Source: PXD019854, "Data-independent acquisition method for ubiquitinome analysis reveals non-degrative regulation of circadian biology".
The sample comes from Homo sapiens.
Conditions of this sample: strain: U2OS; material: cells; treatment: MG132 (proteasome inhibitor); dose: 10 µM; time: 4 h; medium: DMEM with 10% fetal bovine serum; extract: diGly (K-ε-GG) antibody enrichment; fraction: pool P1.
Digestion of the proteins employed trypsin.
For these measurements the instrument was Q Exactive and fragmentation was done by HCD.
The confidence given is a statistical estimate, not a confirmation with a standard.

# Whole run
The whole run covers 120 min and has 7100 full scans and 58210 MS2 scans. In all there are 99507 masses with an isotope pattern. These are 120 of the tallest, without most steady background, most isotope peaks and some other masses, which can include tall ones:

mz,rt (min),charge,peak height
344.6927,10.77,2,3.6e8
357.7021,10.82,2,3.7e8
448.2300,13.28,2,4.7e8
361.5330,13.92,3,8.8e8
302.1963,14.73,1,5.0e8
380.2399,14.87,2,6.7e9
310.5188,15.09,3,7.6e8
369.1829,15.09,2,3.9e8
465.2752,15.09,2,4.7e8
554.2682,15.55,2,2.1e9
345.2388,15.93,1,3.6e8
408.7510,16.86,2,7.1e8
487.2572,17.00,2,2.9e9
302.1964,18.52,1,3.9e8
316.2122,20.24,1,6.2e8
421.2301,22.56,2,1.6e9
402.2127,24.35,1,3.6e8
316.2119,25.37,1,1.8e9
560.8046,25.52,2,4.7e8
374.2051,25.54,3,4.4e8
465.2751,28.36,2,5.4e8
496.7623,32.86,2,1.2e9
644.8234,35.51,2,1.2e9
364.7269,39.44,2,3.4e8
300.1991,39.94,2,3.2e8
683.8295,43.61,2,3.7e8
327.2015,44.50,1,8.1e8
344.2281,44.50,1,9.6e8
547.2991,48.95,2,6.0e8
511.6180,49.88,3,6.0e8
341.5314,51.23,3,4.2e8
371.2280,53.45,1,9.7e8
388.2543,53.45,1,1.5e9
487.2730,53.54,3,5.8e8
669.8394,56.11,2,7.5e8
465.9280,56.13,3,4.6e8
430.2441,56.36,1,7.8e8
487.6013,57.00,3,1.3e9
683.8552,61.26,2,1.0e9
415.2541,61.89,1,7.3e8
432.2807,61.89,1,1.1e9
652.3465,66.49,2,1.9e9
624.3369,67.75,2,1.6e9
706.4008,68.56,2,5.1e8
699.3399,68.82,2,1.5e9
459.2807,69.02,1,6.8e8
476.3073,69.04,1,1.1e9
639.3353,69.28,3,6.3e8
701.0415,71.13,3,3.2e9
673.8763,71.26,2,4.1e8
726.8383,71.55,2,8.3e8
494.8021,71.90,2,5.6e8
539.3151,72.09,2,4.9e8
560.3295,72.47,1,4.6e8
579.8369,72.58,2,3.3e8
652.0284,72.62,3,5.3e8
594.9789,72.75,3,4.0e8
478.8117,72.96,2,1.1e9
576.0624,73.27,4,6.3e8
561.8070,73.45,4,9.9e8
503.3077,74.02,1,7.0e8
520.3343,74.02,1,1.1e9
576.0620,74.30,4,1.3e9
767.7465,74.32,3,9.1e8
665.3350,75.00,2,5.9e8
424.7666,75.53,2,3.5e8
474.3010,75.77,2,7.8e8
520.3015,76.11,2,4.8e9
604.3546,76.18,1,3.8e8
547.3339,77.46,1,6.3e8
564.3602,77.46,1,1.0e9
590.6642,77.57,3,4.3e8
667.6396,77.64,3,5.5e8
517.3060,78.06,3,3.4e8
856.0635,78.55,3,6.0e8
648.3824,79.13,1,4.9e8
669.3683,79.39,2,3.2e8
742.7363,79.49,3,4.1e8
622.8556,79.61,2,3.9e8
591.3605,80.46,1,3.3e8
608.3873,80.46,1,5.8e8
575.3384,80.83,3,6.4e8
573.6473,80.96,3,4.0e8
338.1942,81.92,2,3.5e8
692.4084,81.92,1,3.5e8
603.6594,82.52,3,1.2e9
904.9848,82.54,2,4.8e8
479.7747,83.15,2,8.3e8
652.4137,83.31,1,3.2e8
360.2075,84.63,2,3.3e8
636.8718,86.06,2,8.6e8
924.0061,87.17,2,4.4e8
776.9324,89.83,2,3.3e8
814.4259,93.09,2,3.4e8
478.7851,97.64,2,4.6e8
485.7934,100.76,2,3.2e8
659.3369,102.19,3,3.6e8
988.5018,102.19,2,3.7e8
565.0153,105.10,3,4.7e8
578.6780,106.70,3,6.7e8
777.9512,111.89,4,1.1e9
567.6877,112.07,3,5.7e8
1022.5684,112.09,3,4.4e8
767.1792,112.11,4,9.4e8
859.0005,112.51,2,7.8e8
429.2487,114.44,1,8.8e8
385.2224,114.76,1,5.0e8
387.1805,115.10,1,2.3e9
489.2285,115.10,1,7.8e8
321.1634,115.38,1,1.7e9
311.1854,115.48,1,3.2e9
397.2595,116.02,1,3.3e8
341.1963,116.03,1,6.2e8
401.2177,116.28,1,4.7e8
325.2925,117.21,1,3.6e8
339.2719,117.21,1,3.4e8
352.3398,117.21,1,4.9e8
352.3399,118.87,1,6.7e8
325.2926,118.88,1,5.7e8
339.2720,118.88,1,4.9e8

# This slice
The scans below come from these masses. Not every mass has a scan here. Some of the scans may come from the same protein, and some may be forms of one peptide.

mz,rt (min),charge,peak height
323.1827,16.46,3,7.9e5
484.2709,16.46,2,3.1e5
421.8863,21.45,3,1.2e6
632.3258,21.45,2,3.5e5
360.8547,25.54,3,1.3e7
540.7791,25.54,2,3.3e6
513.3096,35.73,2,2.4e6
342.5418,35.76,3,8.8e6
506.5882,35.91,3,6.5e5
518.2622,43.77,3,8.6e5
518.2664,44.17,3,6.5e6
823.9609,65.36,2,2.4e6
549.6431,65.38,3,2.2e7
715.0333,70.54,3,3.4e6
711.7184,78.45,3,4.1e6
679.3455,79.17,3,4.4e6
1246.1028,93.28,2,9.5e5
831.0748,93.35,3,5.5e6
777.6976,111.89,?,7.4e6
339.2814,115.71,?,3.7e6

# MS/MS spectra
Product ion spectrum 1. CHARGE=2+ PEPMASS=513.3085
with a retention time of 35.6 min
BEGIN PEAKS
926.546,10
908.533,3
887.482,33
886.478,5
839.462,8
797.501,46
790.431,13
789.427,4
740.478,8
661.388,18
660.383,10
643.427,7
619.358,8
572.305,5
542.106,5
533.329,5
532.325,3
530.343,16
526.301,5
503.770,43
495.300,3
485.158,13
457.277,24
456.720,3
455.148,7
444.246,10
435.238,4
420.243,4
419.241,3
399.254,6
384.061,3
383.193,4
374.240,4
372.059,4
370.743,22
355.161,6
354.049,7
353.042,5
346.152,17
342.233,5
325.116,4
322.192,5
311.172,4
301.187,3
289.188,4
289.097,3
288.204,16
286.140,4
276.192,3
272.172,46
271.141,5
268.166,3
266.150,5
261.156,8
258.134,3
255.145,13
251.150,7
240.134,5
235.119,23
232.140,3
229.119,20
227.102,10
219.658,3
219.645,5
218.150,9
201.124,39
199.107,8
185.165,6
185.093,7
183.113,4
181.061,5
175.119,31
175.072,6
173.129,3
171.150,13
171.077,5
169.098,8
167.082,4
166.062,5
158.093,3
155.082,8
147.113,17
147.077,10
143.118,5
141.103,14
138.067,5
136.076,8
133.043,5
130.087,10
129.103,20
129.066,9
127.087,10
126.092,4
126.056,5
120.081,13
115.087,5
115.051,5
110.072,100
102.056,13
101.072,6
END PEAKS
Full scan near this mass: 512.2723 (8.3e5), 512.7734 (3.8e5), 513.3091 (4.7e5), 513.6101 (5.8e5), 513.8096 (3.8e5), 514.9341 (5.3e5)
Possible sequences:
* VEGPLK[GG]IR, 0.99
Interpreted peaks: 797.501 = y6 | 201.124 = a2 | 175.119 = y1 | 370.743 = y5^2+ | 229.119 = b2 | 288.204 = y2 | 530.343 = y3 | 102.056 = imm(E) | 926.546 = y7 | 740.478 = y5 | 643.427 = y4 | 399.254 = y6^2+ | 286.140 = b3 | 383.193 = b4 | 158.093 = y1-NH3 | 908.533 = y7-H2O | 268.166 = int GPL
Likely interfering peptide: HPEQIFPR (2+, m/z 512.27): 235.119 = b2 | 272.172 = y2 | 419.241 = y3 | 532.325 = y4 | 660.383 = y5 | 789.427 = y6 | 886.478 = y7

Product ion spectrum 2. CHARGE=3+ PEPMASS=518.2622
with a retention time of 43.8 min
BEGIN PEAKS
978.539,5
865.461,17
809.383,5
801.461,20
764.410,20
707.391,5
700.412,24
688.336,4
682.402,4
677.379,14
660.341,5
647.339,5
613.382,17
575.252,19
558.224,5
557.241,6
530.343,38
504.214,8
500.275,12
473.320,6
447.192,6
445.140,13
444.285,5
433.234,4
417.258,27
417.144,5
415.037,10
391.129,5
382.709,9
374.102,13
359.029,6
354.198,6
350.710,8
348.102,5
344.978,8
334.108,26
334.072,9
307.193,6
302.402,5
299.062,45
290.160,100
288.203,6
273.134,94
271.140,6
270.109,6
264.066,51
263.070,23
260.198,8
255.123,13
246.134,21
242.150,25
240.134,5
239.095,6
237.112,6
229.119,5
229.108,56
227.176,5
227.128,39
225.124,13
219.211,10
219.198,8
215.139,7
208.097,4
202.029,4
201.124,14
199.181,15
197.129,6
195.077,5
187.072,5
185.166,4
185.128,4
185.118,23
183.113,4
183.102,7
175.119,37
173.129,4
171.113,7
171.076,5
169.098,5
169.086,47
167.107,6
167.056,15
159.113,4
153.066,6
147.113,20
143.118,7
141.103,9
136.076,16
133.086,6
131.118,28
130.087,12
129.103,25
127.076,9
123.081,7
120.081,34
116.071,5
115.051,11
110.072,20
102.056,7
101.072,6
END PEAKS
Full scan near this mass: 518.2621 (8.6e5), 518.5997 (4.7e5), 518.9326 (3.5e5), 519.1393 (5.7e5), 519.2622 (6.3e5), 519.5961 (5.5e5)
Possible sequences:
* LQM[Oxidation]DALTSM[Oxidation]IK[GG]R, 0.90
Interpreted peaks: 530.343 = y3 | 175.119 = y1 | 417.258 = y2 | 242.150 = b2 | 700.412 = y5-CH4SO | 801.461 = y6-CH4SO | 764.410 = y5 | 575.252 = b5 | 865.461 = y6 | 613.382 = y4-CH4SO | 677.379 = y4 | 225.124 = b2-NH3 | 382.709 = y5^2+ | 350.710 = y5-CH4SO^2+ | 504.214 = b4 | 557.241 = b5-H2O | 101.072 = imm(Q) | 660.341 = a6 | 558.224 = b5-NH3 | 978.539 = y7 | 433.234 = y6^2+ | 688.336 = b6

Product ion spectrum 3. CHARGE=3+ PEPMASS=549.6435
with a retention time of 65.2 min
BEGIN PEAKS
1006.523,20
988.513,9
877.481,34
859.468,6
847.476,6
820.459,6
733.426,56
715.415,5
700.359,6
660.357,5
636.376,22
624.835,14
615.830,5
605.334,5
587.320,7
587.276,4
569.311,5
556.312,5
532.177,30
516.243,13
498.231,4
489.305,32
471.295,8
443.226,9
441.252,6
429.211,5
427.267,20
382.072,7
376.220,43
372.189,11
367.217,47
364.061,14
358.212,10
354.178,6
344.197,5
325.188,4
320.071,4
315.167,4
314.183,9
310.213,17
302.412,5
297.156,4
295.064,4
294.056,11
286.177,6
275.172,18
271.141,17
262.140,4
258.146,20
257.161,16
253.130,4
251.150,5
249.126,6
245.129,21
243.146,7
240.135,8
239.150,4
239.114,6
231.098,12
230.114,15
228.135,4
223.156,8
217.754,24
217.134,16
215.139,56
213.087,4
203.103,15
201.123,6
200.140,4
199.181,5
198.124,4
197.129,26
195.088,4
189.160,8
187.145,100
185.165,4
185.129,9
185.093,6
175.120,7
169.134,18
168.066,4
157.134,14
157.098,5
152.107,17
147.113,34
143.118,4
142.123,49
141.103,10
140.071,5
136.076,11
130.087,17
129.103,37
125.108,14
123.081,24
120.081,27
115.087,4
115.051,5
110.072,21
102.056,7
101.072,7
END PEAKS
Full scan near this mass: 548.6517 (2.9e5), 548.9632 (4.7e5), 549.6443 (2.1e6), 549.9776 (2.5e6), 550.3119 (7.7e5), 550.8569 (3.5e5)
Possible sequences:
* LTLAK[GG]EGSPFLTQK, 0.99
Interpreted peaks: 187.145 = a2 | 215.139 = b2 | 733.426 = y6 | 367.217 = y6^2+ | 376.220 = y3 | 129.103 = y1-H2O | 147.113 = y1 | 877.481 = y8 | 489.305 = y4 | 120.081 = imm(F) | 197.129 = b2-H2O | 636.376 = y5 | 245.129 = int PF | 258.146 = y2-NH3 | 1006.523 = y9 | 427.267 = int LAK[GG] | 275.172 = y2 | 130.087 = y1-NH3 | 310.213 = b3-H2O | 217.134 = int PF-CO | 257.161 = y2-H2O | 230.114 = int TQ | 624.835 = y10^2+ | 157.134 = int LA-CO | 516.243 = int K[GG]EGS | 372.189 = int K[GG]E | 358.212 = y3-H2O | 314.183 = int AK[GG] | 988.513 = y9-H2O | 185.129 = int LA | 443.226 = int AK[GG]E | 471.295 = y4-H2O | 102.056 = imm(E) | 101.072 = imm(Q) | 587.320 = int PFLTQ | 859.468 = y8-H2O | 354.178 = int K[GG]E-H2O | 286.177 = int TLA | 185.093 = int SP | 820.459 = y7 | 157.098 = int SP-CO | 615.830 = y10-H2O^2+ | 660.357 = y11^2+ | 715.415 = y6-H2O | 556.312 = int LAK[GG]E | 429.211 = int K[GG]EG

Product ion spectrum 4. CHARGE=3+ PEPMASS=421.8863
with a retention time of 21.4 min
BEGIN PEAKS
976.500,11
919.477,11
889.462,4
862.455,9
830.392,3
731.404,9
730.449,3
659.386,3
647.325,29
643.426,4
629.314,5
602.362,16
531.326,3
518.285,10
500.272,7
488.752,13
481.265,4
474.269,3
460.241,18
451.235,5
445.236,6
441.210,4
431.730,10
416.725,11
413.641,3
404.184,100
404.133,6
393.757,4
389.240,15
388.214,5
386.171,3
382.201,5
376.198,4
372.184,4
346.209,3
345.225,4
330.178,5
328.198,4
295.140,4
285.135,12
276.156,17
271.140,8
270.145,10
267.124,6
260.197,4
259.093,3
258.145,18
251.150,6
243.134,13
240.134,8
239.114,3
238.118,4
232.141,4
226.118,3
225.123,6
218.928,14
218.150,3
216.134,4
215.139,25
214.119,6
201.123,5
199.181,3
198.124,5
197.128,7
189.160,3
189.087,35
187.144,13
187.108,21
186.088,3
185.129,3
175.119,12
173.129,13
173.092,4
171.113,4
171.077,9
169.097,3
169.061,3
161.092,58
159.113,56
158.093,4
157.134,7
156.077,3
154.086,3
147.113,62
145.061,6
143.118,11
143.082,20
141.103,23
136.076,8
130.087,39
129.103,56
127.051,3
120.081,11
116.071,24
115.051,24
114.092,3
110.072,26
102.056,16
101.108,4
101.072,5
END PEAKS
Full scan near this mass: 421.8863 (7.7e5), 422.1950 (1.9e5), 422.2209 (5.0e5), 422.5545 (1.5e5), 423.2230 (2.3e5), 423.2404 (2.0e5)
Possible sequences:
* TSVSK[GG]EELEK, 0.99
Interpreted peaks: 147.113 = y1 | 161.092 = a2 | 129.103 = y1-H2O | 130.087 = y1-NH3 | 189.087 = b2 | 647.325 = y5 | 258.145 = y2-H2O | 276.156 = y2 | 102.056 = imm(E) | 389.240 = y3 | 488.752 = y7^2+ | 976.500 = y7 | 518.285 = y4 | 270.145 = b3-H2O | 171.077 = b2-H2O | 500.272 = y4-H2O | 445.236 = y6^2+ | 629.314 = y5-H2O | 889.462 = y6 | 101.108 = imm(K)

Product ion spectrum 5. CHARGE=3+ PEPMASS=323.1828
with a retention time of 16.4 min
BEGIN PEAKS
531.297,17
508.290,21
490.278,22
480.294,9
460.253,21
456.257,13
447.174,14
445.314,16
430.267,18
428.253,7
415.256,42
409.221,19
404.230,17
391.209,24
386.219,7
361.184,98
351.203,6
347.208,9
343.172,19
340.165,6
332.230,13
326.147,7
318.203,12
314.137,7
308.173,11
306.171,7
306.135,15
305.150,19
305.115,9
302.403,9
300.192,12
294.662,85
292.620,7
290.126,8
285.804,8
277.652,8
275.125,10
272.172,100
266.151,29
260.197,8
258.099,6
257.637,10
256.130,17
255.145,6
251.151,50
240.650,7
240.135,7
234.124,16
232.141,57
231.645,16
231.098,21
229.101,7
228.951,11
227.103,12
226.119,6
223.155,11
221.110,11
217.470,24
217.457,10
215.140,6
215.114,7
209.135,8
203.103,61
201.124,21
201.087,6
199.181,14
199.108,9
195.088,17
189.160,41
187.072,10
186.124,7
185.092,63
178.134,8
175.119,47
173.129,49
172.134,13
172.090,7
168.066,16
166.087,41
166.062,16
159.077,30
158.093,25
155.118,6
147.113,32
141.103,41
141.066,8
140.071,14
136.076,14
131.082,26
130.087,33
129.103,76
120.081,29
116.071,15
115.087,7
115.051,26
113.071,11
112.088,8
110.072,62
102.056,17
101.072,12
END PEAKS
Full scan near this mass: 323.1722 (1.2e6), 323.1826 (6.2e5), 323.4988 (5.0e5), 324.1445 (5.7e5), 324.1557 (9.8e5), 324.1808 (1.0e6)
Possible sequences:
* LHGTVVEGR, 0.98
Interpreted peaks: 361.184 = y3 | 110.072 = imm(H) | 232.141 = y2 | 251.151 = b2 | 175.119 = y1 | 158.093 = y1-NH3 | 391.209 = b4-H2O | 490.278 = b5-H2O | 508.290 = b5 | 460.253 = y4 | 343.172 = y3-H2O | 409.221 = b4 | 102.056 = imm(E) | 300.192 = int TVV | 223.155 = a2 | 308.173 = b3 | 480.294 = a5 | 112.088 = imm(R-NH3) | 215.114 = y2-NH3 | 172.090 = y3-H2O^2+

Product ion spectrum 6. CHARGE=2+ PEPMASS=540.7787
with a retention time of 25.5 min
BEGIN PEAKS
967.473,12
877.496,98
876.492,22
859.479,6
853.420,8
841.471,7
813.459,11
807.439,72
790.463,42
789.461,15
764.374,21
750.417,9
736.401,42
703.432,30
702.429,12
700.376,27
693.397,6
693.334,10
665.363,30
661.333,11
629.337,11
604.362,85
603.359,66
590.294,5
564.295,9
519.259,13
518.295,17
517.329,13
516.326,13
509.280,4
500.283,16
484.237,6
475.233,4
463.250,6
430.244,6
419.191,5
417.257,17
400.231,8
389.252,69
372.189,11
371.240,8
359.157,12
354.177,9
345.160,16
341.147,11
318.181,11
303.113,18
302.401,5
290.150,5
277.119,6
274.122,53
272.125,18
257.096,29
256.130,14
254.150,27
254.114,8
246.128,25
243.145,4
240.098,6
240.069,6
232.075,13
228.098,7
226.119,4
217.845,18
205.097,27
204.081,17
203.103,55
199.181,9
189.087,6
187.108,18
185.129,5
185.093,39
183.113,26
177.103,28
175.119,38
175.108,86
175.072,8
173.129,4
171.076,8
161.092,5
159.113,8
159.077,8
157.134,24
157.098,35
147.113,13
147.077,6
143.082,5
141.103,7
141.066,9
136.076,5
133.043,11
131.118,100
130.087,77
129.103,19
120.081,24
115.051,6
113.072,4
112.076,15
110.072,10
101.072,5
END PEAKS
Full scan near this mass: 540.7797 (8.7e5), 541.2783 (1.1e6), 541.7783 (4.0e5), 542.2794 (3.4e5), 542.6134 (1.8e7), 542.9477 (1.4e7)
Possible sequences:
* LC[Carbamidomethyl]AAFEK[GG]K, 0.99
Interpreted peaks: 130.087 = y1-NH3 | 807.439 = y6 | 389.252 = y2 | 274.122 = b2 | 736.401 = y5 | 665.363 = y4 | 246.128 = a2 | 120.081 = imm(F) | 129.103 = y1-H2O | 303.113 = int C[Carbamidomethyl]AA | 518.295 = y3 | 345.160 = b3 | 500.283 = y3-H2O | 519.259 = int FEK[GG] | 147.113 = y1 | 967.473 = y7 | 133.043 = imm(C(cam)) | 371.240 = y2-H2O | 484.237 = y7^2+ | 590.294 = int AFEK[GG] | 419.191 = int AAFE | 290.150 = int AAF | 475.233 = y7-H2O^2+

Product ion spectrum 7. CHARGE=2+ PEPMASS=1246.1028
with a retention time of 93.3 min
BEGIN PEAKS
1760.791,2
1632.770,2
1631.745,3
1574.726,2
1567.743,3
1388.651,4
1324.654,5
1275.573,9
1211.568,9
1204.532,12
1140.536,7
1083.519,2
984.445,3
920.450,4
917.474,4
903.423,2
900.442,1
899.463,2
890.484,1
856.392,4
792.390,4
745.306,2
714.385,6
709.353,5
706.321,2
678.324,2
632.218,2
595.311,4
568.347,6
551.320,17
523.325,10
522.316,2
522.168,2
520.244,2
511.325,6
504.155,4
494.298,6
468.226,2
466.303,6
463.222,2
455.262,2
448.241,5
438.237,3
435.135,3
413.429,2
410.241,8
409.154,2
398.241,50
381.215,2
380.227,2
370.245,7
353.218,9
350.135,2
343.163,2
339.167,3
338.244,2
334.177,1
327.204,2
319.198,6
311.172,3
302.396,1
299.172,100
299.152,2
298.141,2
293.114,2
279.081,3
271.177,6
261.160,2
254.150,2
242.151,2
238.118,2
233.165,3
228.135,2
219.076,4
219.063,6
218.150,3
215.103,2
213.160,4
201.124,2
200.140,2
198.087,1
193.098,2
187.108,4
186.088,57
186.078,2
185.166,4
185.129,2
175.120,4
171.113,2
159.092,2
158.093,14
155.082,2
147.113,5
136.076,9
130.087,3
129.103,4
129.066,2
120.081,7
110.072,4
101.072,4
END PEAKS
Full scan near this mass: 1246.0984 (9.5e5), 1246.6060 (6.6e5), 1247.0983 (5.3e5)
Possible sequences:
* [Carbamidomethyl]-GALVLGYEGWLAGYQM[Oxidation]NFETAK, 0.65
Interpreted peaks: 299.172 = b3 | 186.088 = b2 | 398.241 = b4 | 158.093 = a2 | 1204.532 = y10 | 136.076 = imm(Y) | 1211.568 = y11-CH4SO | 1275.573 = y11 | 1140.536 = y10-CH4SO | 120.081 = imm(F) | 370.245 = a4 | 319.198 = y3 | 271.177 = a3 | 568.347 = b6 | 511.325 = b5 | 709.353 = y6 | 147.113 = y1 | 448.241 = y4 | 1324.654 = y12-CH4SO | 101.072 = imm(Q) | 792.390 = y7-CH4SO | 185.166 = int LV-CO | 129.103 = y1-H2O | 213.160 = int LV | 1388.651 = y12 | 917.474 = b9 | 856.392 = y7 | 595.311 = y5 | 920.450 = y8-CH4SO | 218.150 = y2 | 984.445 = y8 | 1631.745 = y14 | 130.087 = y1-NH3 | 159.092 = imm(W) | 350.135 = int GYE | 463.222 = int LGYE | 201.124 = y2-NH3 | 185.129 = int AL | 200.140 = y2-H2O | 129.066 = int AG | 293.114 = int YE | 409.154 = int M[Oxidation]NF | 1083.519 = y9-CH4SO | 1574.726 = y13 | 380.227 = b4-H2O | 899.463 = b9-H2O | 242.151 = int LAG | 171.113 = int LG | 1760.791 = y15 | 334.177 = int LGY

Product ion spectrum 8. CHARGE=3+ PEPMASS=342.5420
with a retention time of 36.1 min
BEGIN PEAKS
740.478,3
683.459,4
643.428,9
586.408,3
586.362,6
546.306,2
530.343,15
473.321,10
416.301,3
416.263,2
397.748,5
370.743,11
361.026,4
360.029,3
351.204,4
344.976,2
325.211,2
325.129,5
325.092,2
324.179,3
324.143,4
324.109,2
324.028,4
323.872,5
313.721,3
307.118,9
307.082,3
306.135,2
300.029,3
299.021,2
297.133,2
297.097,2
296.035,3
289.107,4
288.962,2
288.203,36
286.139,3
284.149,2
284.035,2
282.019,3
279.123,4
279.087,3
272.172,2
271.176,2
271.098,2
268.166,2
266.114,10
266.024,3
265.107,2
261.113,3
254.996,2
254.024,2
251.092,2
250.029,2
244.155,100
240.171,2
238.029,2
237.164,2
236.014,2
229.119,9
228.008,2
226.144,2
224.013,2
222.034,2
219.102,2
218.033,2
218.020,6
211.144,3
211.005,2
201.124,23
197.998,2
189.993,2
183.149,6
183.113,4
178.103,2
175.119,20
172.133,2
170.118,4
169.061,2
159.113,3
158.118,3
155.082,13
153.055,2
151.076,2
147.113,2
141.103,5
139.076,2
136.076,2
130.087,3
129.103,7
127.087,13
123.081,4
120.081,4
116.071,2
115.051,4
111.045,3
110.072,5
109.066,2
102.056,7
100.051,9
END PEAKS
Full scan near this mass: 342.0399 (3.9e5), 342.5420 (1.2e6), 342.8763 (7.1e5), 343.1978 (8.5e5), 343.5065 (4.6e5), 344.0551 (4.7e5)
Same neutral mass as scan 1, at another charge and at about the same time. Recurring here: scan 1's b2, b3, y1, y2, y3, y4, y5 and y5^2+.
Possible sequences:
* VEGPLK[GG]IR, 0.99
Interpreted peaks: 288.203 = y2 | 201.124 = a2 | 175.119 = y1 | 530.343 = y3 | 370.743 = y5^2+ | 643.428 = y4 | 229.119 = b2 | 102.056 = imm(E) | 286.139 = b3 | 740.478 = y5 | 268.166 = int GPL | 271.176 = y2-NH3

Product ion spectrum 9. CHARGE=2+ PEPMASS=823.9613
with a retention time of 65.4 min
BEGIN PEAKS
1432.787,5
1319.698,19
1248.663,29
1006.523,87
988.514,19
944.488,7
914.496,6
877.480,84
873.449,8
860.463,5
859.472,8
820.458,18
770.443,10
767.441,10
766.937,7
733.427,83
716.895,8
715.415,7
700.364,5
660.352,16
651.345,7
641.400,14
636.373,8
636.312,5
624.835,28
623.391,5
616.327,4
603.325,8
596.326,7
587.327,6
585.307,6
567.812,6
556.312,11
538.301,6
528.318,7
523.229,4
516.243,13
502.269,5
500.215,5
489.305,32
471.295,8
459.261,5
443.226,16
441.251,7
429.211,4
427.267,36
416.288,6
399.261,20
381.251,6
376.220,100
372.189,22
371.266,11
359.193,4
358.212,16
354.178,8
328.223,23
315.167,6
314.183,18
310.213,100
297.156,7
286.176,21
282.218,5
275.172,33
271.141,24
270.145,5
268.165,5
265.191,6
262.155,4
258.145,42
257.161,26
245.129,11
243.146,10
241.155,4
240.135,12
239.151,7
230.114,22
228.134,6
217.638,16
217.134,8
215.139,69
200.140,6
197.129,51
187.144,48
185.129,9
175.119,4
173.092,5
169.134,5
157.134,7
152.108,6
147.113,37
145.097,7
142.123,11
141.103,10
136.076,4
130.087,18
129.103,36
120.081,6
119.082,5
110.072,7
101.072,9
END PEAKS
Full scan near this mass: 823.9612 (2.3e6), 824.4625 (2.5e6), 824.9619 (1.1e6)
The same neutral mass as scan 3, in a different charge state and at about the same time. Recurring here: that scan's y4, y5, y6, y7, y8, y9, y10^2+ and y11^2+.
Possible sequences:
* LTLAK[GG]EGSPFLTQK, 0.99
Interpreted peaks: 310.213 = b3-H2O | 376.220 = y3 | 1006.523 = y9 | 877.480 = y8 | 733.427 = y6 | 215.139 = b2 | 197.129 = b2-H2O | 187.144 = a2 | 258.145 = y2-NH3 | 147.113 = y1 | 129.103 = y1-H2O | 427.267 = int LAK[GG] | 275.172 = y2 | 489.305 = y4 | 1248.663 = y10 | 624.835 = y10^2+ | 257.161 = y2-H2O | 328.223 = b3 | 230.114 = int TQ | 372.189 = int K[GG]E | 286.176 = int TLA | 399.261 = b4 | 988.514 = y9-H2O | 1319.698 = y11 | 820.458 = y7 | 314.183 = int AK[GG] | 130.087 = y1-NH3 | 358.212 = y3-H2O | 443.226 = int AK[GG]E | 660.352 = y11^2+ | 641.400 = b5 | 516.243 = int K[GG]EGS | 556.312 = int LAK[GG]E | 245.129 = int PF | 371.266 = a4 | 770.443 = b6 | 185.129 = int LA | 101.072 = imm(Q) | 471.295 = y4-H2O | 636.373 = y5 | 354.178 = int K[GG]E-H2O | 716.895 = y12^2+ | 217.134 = int PF-CO | 859.472 = y8-H2O | 651.345 = y11-H2O^2+ | 157.134 = int LA-CO | 528.318 = int TLAK[GG] | 715.415 = y6-H2O | 120.081 = imm(F) | 914.496 = b8 | 381.251 = b4-H2O | 459.261 = int PFLT | 1432.787 = y12 | 623.391 = b5-H2O | 268.165 = int TLA-H2O | 359.193 = y3-NH3 | 429.211 = int K[GG]EG | 616.327 = y10-NH3^2+

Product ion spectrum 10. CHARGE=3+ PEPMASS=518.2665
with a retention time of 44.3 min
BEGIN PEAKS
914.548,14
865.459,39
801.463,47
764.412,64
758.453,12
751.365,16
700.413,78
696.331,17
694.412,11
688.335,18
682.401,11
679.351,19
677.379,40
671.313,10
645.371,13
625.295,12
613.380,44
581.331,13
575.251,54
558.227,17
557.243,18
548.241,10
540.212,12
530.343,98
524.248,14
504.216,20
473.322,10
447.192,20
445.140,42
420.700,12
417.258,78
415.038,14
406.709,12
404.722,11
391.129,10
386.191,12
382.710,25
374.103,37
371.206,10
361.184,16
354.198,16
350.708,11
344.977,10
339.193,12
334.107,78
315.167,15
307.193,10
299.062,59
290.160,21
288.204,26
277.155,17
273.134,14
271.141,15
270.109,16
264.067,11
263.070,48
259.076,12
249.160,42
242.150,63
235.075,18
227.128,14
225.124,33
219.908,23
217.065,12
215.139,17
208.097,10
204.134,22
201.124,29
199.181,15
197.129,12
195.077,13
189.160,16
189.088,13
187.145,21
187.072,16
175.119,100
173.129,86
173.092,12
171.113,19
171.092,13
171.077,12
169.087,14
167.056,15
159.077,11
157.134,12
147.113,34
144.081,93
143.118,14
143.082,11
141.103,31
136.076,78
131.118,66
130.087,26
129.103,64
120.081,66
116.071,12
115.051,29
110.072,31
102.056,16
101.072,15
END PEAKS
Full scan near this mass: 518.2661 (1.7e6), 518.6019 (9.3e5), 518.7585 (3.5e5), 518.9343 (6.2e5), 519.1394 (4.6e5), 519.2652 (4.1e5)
The same precursor as scan 2. Shared peaks include that scan's b6, y1, y2, y3, y4, y5, y5^2+ and y6.
Possible sequences:
* LQM[Oxidation]DALTSM[Oxidation]IK[GG]R, 0.99
Interpreted peaks: 175.119 = y1 | 530.343 = y3 | 417.258 = y2 | 334.107 = int M[Oxidation]DA | 700.413 = y5-CH4SO | 764.412 = y5 | 242.150 = b2 | 575.251 = b5 | 801.463 = y6-CH4SO | 613.380 = y4-CH4SO | 677.379 = y4 | 865.459 = y6 | 225.124 = b2-NH3 | 382.710 = y5^2+ | 504.216 = b4 | 447.192 = int M[Oxidation]DAL | 688.335 = b6 | 557.243 = b5-H2O | 558.227 = b5-NH3 | 101.072 = imm(Q) | 914.548 = y7-CH4SO | 339.193 = y4^2+ | 350.708 = y5-CH4SO^2+ | 671.313 = b6-NH3 | 307.193 = y4-CH4SO^2+ | 391.129 = int QM[Oxidation]D

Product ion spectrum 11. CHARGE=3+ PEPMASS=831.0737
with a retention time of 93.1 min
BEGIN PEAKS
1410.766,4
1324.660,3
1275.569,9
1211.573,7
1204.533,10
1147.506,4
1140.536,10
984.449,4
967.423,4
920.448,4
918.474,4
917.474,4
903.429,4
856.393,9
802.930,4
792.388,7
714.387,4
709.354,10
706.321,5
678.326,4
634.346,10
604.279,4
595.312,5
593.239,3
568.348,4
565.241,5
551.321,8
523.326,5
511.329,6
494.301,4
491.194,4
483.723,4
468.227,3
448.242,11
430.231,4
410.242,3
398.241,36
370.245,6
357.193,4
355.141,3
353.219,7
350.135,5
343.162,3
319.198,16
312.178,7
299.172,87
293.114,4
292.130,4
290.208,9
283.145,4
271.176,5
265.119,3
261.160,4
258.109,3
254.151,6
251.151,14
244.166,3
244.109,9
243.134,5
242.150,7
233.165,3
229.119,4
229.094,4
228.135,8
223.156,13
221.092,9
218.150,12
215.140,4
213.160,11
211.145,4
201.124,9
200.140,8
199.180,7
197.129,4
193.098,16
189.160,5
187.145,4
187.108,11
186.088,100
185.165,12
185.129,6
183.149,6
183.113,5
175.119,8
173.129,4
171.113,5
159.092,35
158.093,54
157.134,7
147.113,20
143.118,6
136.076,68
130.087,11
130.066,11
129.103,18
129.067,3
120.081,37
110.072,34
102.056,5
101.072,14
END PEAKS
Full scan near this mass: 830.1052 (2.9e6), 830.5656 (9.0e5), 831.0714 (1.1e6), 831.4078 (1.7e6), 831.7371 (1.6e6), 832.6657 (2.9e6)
Possible sequences:
* [Carbamidomethyl]-GALVLGYEGWLAGYQM[Oxidation]NFETAK, 0.75
Interpreted peaks: 186.088 = b2 | 299.172 = b3 | 136.076 = imm(Y) | 158.093 = a2 | 120.081 = imm(F) | 398.241 = b4 | 159.092 = imm(W) | 147.113 = y1 | 129.103 = y1-H2O | 319.198 = y3 | 193.098 = int GY-CO | 101.072 = imm(Q) | 185.165 = int LV-CO | 218.150 = y2 | 130.087 = y1-NH3 | 448.242 = y4 | 213.160 = int LV | 1204.533 = y10 | 1140.536 = y10-CH4SO | 709.354 = y6 | 244.109 = int GW | 856.393 = y7 | 221.092 = int GY | 1275.569 = y11 | 201.124 = y2-NH3 | 200.140 = y2-H2O | 792.388 = y7-CH4SO | 242.150 = int LAG | 157.134 = int AL-CO | 1211.573 = y11-CH4SO | 143.118 = int LG-CO | 370.245 = a4 | 185.129 = int AL | 511.329 = b5 | 102.056 = imm(E) | 595.312 = y5 | 350.135 = int GYE | 271.176 = a3 | 171.113 = int LG | 357.193 = int GWL | 967.423 = y8-NH3 | 1147.506 = y9 | 293.114 = int YE | 292.130 = int YQ | 984.449 = y8 | 483.723 = y8-H2O^2+ | 430.231 = y4-H2O | 917.474 = b9 | 920.448 = y8-CH4SO | 568.348 = b6 | 129.067 = int AG | 1324.660 = y12-CH4SO | 265.119 = int YE-CO

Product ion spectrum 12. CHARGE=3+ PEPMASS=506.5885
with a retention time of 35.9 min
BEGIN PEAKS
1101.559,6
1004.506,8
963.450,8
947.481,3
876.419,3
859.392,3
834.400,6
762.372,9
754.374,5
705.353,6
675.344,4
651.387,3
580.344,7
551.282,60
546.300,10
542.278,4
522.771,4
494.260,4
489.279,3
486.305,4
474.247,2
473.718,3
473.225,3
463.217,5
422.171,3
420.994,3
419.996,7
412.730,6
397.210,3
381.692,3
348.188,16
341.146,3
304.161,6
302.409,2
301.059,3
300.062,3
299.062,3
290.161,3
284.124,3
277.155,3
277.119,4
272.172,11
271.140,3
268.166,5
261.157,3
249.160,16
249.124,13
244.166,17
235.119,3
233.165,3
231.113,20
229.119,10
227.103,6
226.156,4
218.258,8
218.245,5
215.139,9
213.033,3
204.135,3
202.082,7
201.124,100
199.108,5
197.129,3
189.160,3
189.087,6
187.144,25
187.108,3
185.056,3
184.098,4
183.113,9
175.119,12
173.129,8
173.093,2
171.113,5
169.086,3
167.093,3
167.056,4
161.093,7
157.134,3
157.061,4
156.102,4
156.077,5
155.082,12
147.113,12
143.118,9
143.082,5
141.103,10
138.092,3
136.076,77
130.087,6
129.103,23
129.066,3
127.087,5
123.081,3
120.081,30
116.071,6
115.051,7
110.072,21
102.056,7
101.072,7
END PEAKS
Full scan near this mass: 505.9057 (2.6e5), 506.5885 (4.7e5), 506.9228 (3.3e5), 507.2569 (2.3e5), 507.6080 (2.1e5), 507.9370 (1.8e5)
Possible sequences:
* DLSTPGLEK[GG]DSGGK, 0.99
Interpreted peaks: 201.124 = a2 | 551.282 = y10^2+ | 129.103 = y1-H2O | 348.188 = y4 | 147.113 = y1 | 229.119 = b2 | 1004.506 = y9 | 102.056 = imm(E) | 202.082 = int SGG | 130.087 = y1-NH3 | 834.400 = y7 | 1101.559 = y10 | 705.353 = y6 | 754.374 = int PGLEK[GG]D | 463.217 = y5 | 268.166 = int PGL | 542.278 = y10-H2O^2+ | 187.108 = y2-NH3 | 397.210 = int PGLE | 261.157 = y3 | 204.135 = y2 | 947.481 = y8 | 474.247 = y8^2+

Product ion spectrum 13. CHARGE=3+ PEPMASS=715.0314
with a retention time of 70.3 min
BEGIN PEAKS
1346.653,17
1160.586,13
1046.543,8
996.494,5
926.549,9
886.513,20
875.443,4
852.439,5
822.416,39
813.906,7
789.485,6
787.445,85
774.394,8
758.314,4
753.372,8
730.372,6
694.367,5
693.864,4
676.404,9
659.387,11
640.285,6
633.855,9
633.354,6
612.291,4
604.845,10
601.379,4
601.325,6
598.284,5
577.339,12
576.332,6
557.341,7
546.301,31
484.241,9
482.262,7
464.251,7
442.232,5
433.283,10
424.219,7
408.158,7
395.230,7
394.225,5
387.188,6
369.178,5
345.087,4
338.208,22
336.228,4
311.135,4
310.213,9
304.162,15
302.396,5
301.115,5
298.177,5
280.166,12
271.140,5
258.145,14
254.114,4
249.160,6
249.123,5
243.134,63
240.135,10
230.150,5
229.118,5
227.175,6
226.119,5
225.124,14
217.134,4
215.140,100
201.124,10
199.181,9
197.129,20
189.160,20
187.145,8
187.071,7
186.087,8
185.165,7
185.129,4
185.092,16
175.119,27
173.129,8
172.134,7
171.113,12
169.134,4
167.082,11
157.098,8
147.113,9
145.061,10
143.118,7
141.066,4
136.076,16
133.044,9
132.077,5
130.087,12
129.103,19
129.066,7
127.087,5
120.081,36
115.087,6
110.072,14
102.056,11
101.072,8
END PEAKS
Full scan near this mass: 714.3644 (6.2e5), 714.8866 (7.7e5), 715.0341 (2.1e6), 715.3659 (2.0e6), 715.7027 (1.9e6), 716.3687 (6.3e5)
Possible sequences:
* ELLGSPSLGENC[Carbamidomethyl]VAGLK[GG]ER, 0.99
Interpreted peaks: 215.140 = a2 | 787.445 = y6 | 243.134 = b2 | 822.416 = y14^2+ | 546.301 = y3 | 175.119 = y1 | 338.208 = b3-H2O | 886.513 = y7 | 1346.653 = y11 | 185.092 = int SP | 304.162 = y2 | 258.145 = int LGS | 225.124 = b2-H2O | 1160.586 = y9 | 171.113 = int LG | 280.166 = int PSL-H2O | 659.387 = y4 | 102.056 = a1 | 167.082 = int SP-H2O | 240.135 = int LGS-H2O | 201.124 = int SL | 145.061 = int GS | 484.241 = int PSLGE | 199.181 = int LL-CO | 133.044 = imm(C(cam)) | 1046.543 = y8 | 173.129 = int SL-CO | 157.098 = int SP-CO | 101.072 = int AG-CO | 813.906 = y14-NH3^2+ | 143.118 = int LG-CO | 395.230 = b4-H2O | 482.262 = b5-H2O | 187.071 = int GE | 129.066 = int AG | 387.188 = int SLGE | 227.175 = int LL | 730.372 = y12^2+ | 298.177 = int PSL | 598.284 = int PSLGEN | 301.115 = int GEN | 394.225 = y6^2+

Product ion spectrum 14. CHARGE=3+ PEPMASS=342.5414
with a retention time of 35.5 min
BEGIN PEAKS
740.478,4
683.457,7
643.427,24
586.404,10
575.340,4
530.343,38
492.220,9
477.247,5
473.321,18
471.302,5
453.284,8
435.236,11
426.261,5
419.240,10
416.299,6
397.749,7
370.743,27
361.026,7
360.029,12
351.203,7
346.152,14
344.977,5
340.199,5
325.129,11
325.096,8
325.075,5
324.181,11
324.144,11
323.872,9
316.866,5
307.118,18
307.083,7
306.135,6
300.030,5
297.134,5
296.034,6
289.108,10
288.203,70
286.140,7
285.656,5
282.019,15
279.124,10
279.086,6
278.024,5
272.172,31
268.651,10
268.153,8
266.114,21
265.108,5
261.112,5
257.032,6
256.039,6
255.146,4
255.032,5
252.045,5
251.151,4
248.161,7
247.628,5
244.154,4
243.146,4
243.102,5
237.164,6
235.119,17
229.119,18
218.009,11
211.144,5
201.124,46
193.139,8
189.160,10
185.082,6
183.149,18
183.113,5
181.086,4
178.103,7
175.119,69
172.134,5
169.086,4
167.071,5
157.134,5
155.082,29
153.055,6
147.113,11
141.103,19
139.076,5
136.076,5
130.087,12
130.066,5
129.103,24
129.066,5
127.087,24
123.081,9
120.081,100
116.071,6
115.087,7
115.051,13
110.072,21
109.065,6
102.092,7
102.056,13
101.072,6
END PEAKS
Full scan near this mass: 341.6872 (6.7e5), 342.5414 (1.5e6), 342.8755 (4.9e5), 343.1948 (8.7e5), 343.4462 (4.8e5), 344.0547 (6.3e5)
The same neutral mass as scan 1, at another charge and at about the same time. Shared peaks include that scan's b2, b3, y1, y2, y3, y4, y5 and y5^2+.
Possible sequences:
* VEGPLK[GG]IR, 0.99
Interpreted peaks: 288.203 = y2 | 175.119 = y1 | 201.124 = a2 | 530.343 = y3 | 370.743 = y5^2+ | 643.427 = y4 | 229.119 = b2 | 102.056 = imm(E) | 453.284 = int PLK[GG] | 286.140 = b3 | 740.478 = y5

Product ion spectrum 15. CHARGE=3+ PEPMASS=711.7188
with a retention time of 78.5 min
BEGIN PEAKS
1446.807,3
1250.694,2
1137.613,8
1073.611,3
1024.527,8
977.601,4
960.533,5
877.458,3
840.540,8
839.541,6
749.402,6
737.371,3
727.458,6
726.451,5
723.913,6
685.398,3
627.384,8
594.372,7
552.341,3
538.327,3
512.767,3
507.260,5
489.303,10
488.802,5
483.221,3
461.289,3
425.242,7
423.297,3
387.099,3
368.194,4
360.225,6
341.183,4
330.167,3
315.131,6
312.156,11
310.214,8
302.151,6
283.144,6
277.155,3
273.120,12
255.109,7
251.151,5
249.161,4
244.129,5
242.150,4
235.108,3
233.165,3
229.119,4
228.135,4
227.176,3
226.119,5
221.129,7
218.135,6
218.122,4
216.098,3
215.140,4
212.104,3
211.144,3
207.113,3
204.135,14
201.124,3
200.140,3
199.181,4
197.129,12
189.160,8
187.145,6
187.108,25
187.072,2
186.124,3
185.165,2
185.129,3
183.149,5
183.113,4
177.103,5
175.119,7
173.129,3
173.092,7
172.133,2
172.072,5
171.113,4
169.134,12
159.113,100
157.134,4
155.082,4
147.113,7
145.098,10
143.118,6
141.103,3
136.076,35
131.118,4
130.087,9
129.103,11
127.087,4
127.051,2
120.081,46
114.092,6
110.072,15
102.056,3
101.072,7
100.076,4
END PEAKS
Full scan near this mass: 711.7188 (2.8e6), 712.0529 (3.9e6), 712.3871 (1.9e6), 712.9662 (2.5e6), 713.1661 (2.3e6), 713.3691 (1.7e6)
Possible sequences:
* SVGNTIDPVILFQK[GG]M[Oxidation]GVGK, 0.99
Interpreted peaks: 159.113 = a2 | 120.081 = imm(F) | 187.108 = b2 | 204.135 = y2 | 273.120 = int GNT | 129.103 = y1-H2O | 312.156 = int DPV | 130.087 = y1-NH3 | 1024.527 = y8 | 310.214 = int PVI | 1137.613 = y9 | 101.072 = imm(Q) | 147.113 = y1 | 425.242 = int IDPV | 255.109 = int GNT-H2O | 749.402 = y6 | 360.225 = y4 | 723.913 = y12^2+ | 244.129 = b3 | 507.260 = y5 | 226.119 = b3-H2O | 960.533 = y8-CH4SO | 1073.611 = y9-CH4SO | 877.458 = y7 | 330.167 = int TID | 1446.807 = y12 | 512.767 = y8^2+ | 423.297 = int PVIL | 186.124 = y2-H2O | 685.398 = y6-CH4SO | 1250.694 = y10

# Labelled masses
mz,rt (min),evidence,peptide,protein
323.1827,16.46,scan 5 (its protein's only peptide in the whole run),LHGTVVEGR,RBFOX1 (or a close relative) (rests on one peptide)
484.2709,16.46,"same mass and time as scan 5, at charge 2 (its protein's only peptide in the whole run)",LHGTVVEGR,RBFOX1 (or a close relative) (rests on one peptide)
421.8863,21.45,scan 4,TSVSK[GG]EELEK,MYO18B
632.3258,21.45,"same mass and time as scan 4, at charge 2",TSVSK[GG]EELEK,MYO18B
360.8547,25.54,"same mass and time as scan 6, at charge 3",LC[Carbamidomethyl]AAFEK[GG]K,MYO18B
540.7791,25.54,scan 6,LC[Carbamidomethyl]AAFEK[GG]K,MYO18B
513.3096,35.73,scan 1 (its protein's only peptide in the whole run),VEGPLK[GG]IR,ABCD1 (rests on one peptide)
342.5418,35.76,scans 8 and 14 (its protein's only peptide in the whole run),VEGPLK[GG]IR,ABCD1 (rests on one peptide)
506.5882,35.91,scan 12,DLSTPGLEK[GG]DSGGK,MAP1B
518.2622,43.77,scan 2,LQM[Oxidation]DALTSM[Oxidation]IK[GG]R,MYO18B
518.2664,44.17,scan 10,LQM[Oxidation]DALTSM[Oxidation]IK[GG]R,MYO18B
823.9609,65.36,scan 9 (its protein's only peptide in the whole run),LTLAK[GG]EGSPFLTQK,FBXL6 (rests on one peptide)
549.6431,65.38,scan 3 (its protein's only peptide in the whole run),LTLAK[GG]EGSPFLTQK,FBXL6 (rests on one peptide)
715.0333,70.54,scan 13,ELLGSPSLGENC[Carbamidomethyl]VAGLK[GG]ER,MYO18B
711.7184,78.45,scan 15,SVGNTIDPVILFQK[GG]M[Oxidation]GVGK,MAP1B
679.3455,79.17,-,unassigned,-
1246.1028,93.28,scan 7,[Carbamidomethyl]-GALVLGYEGWLAGYQM[Oxidation]NFETAK (uncertain),"VDAC1, if the peptide is right"
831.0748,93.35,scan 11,[Carbamidomethyl]-GALVLGYEGWLAGYQM[Oxidation]NFETAK (uncertain),"VDAC1, if the peptide is right"
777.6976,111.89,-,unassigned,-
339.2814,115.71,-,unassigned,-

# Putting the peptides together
- Scans 2, 4, 6, 10 and 13: 4 peptides of Unconventional myosin-XVIIIb (MYO18B, Q8IUG5). These scans cover residues 1057-1064, 1182-1193, 1671-1689 and 1826-1835 of its 2567 residues.
- Scans 12 and 15: 2 peptides of Microtubule-associated protein 1B (MAP1B, P46821). These scans cover residues 401-419 and 1850-1863 of its 2468 residues.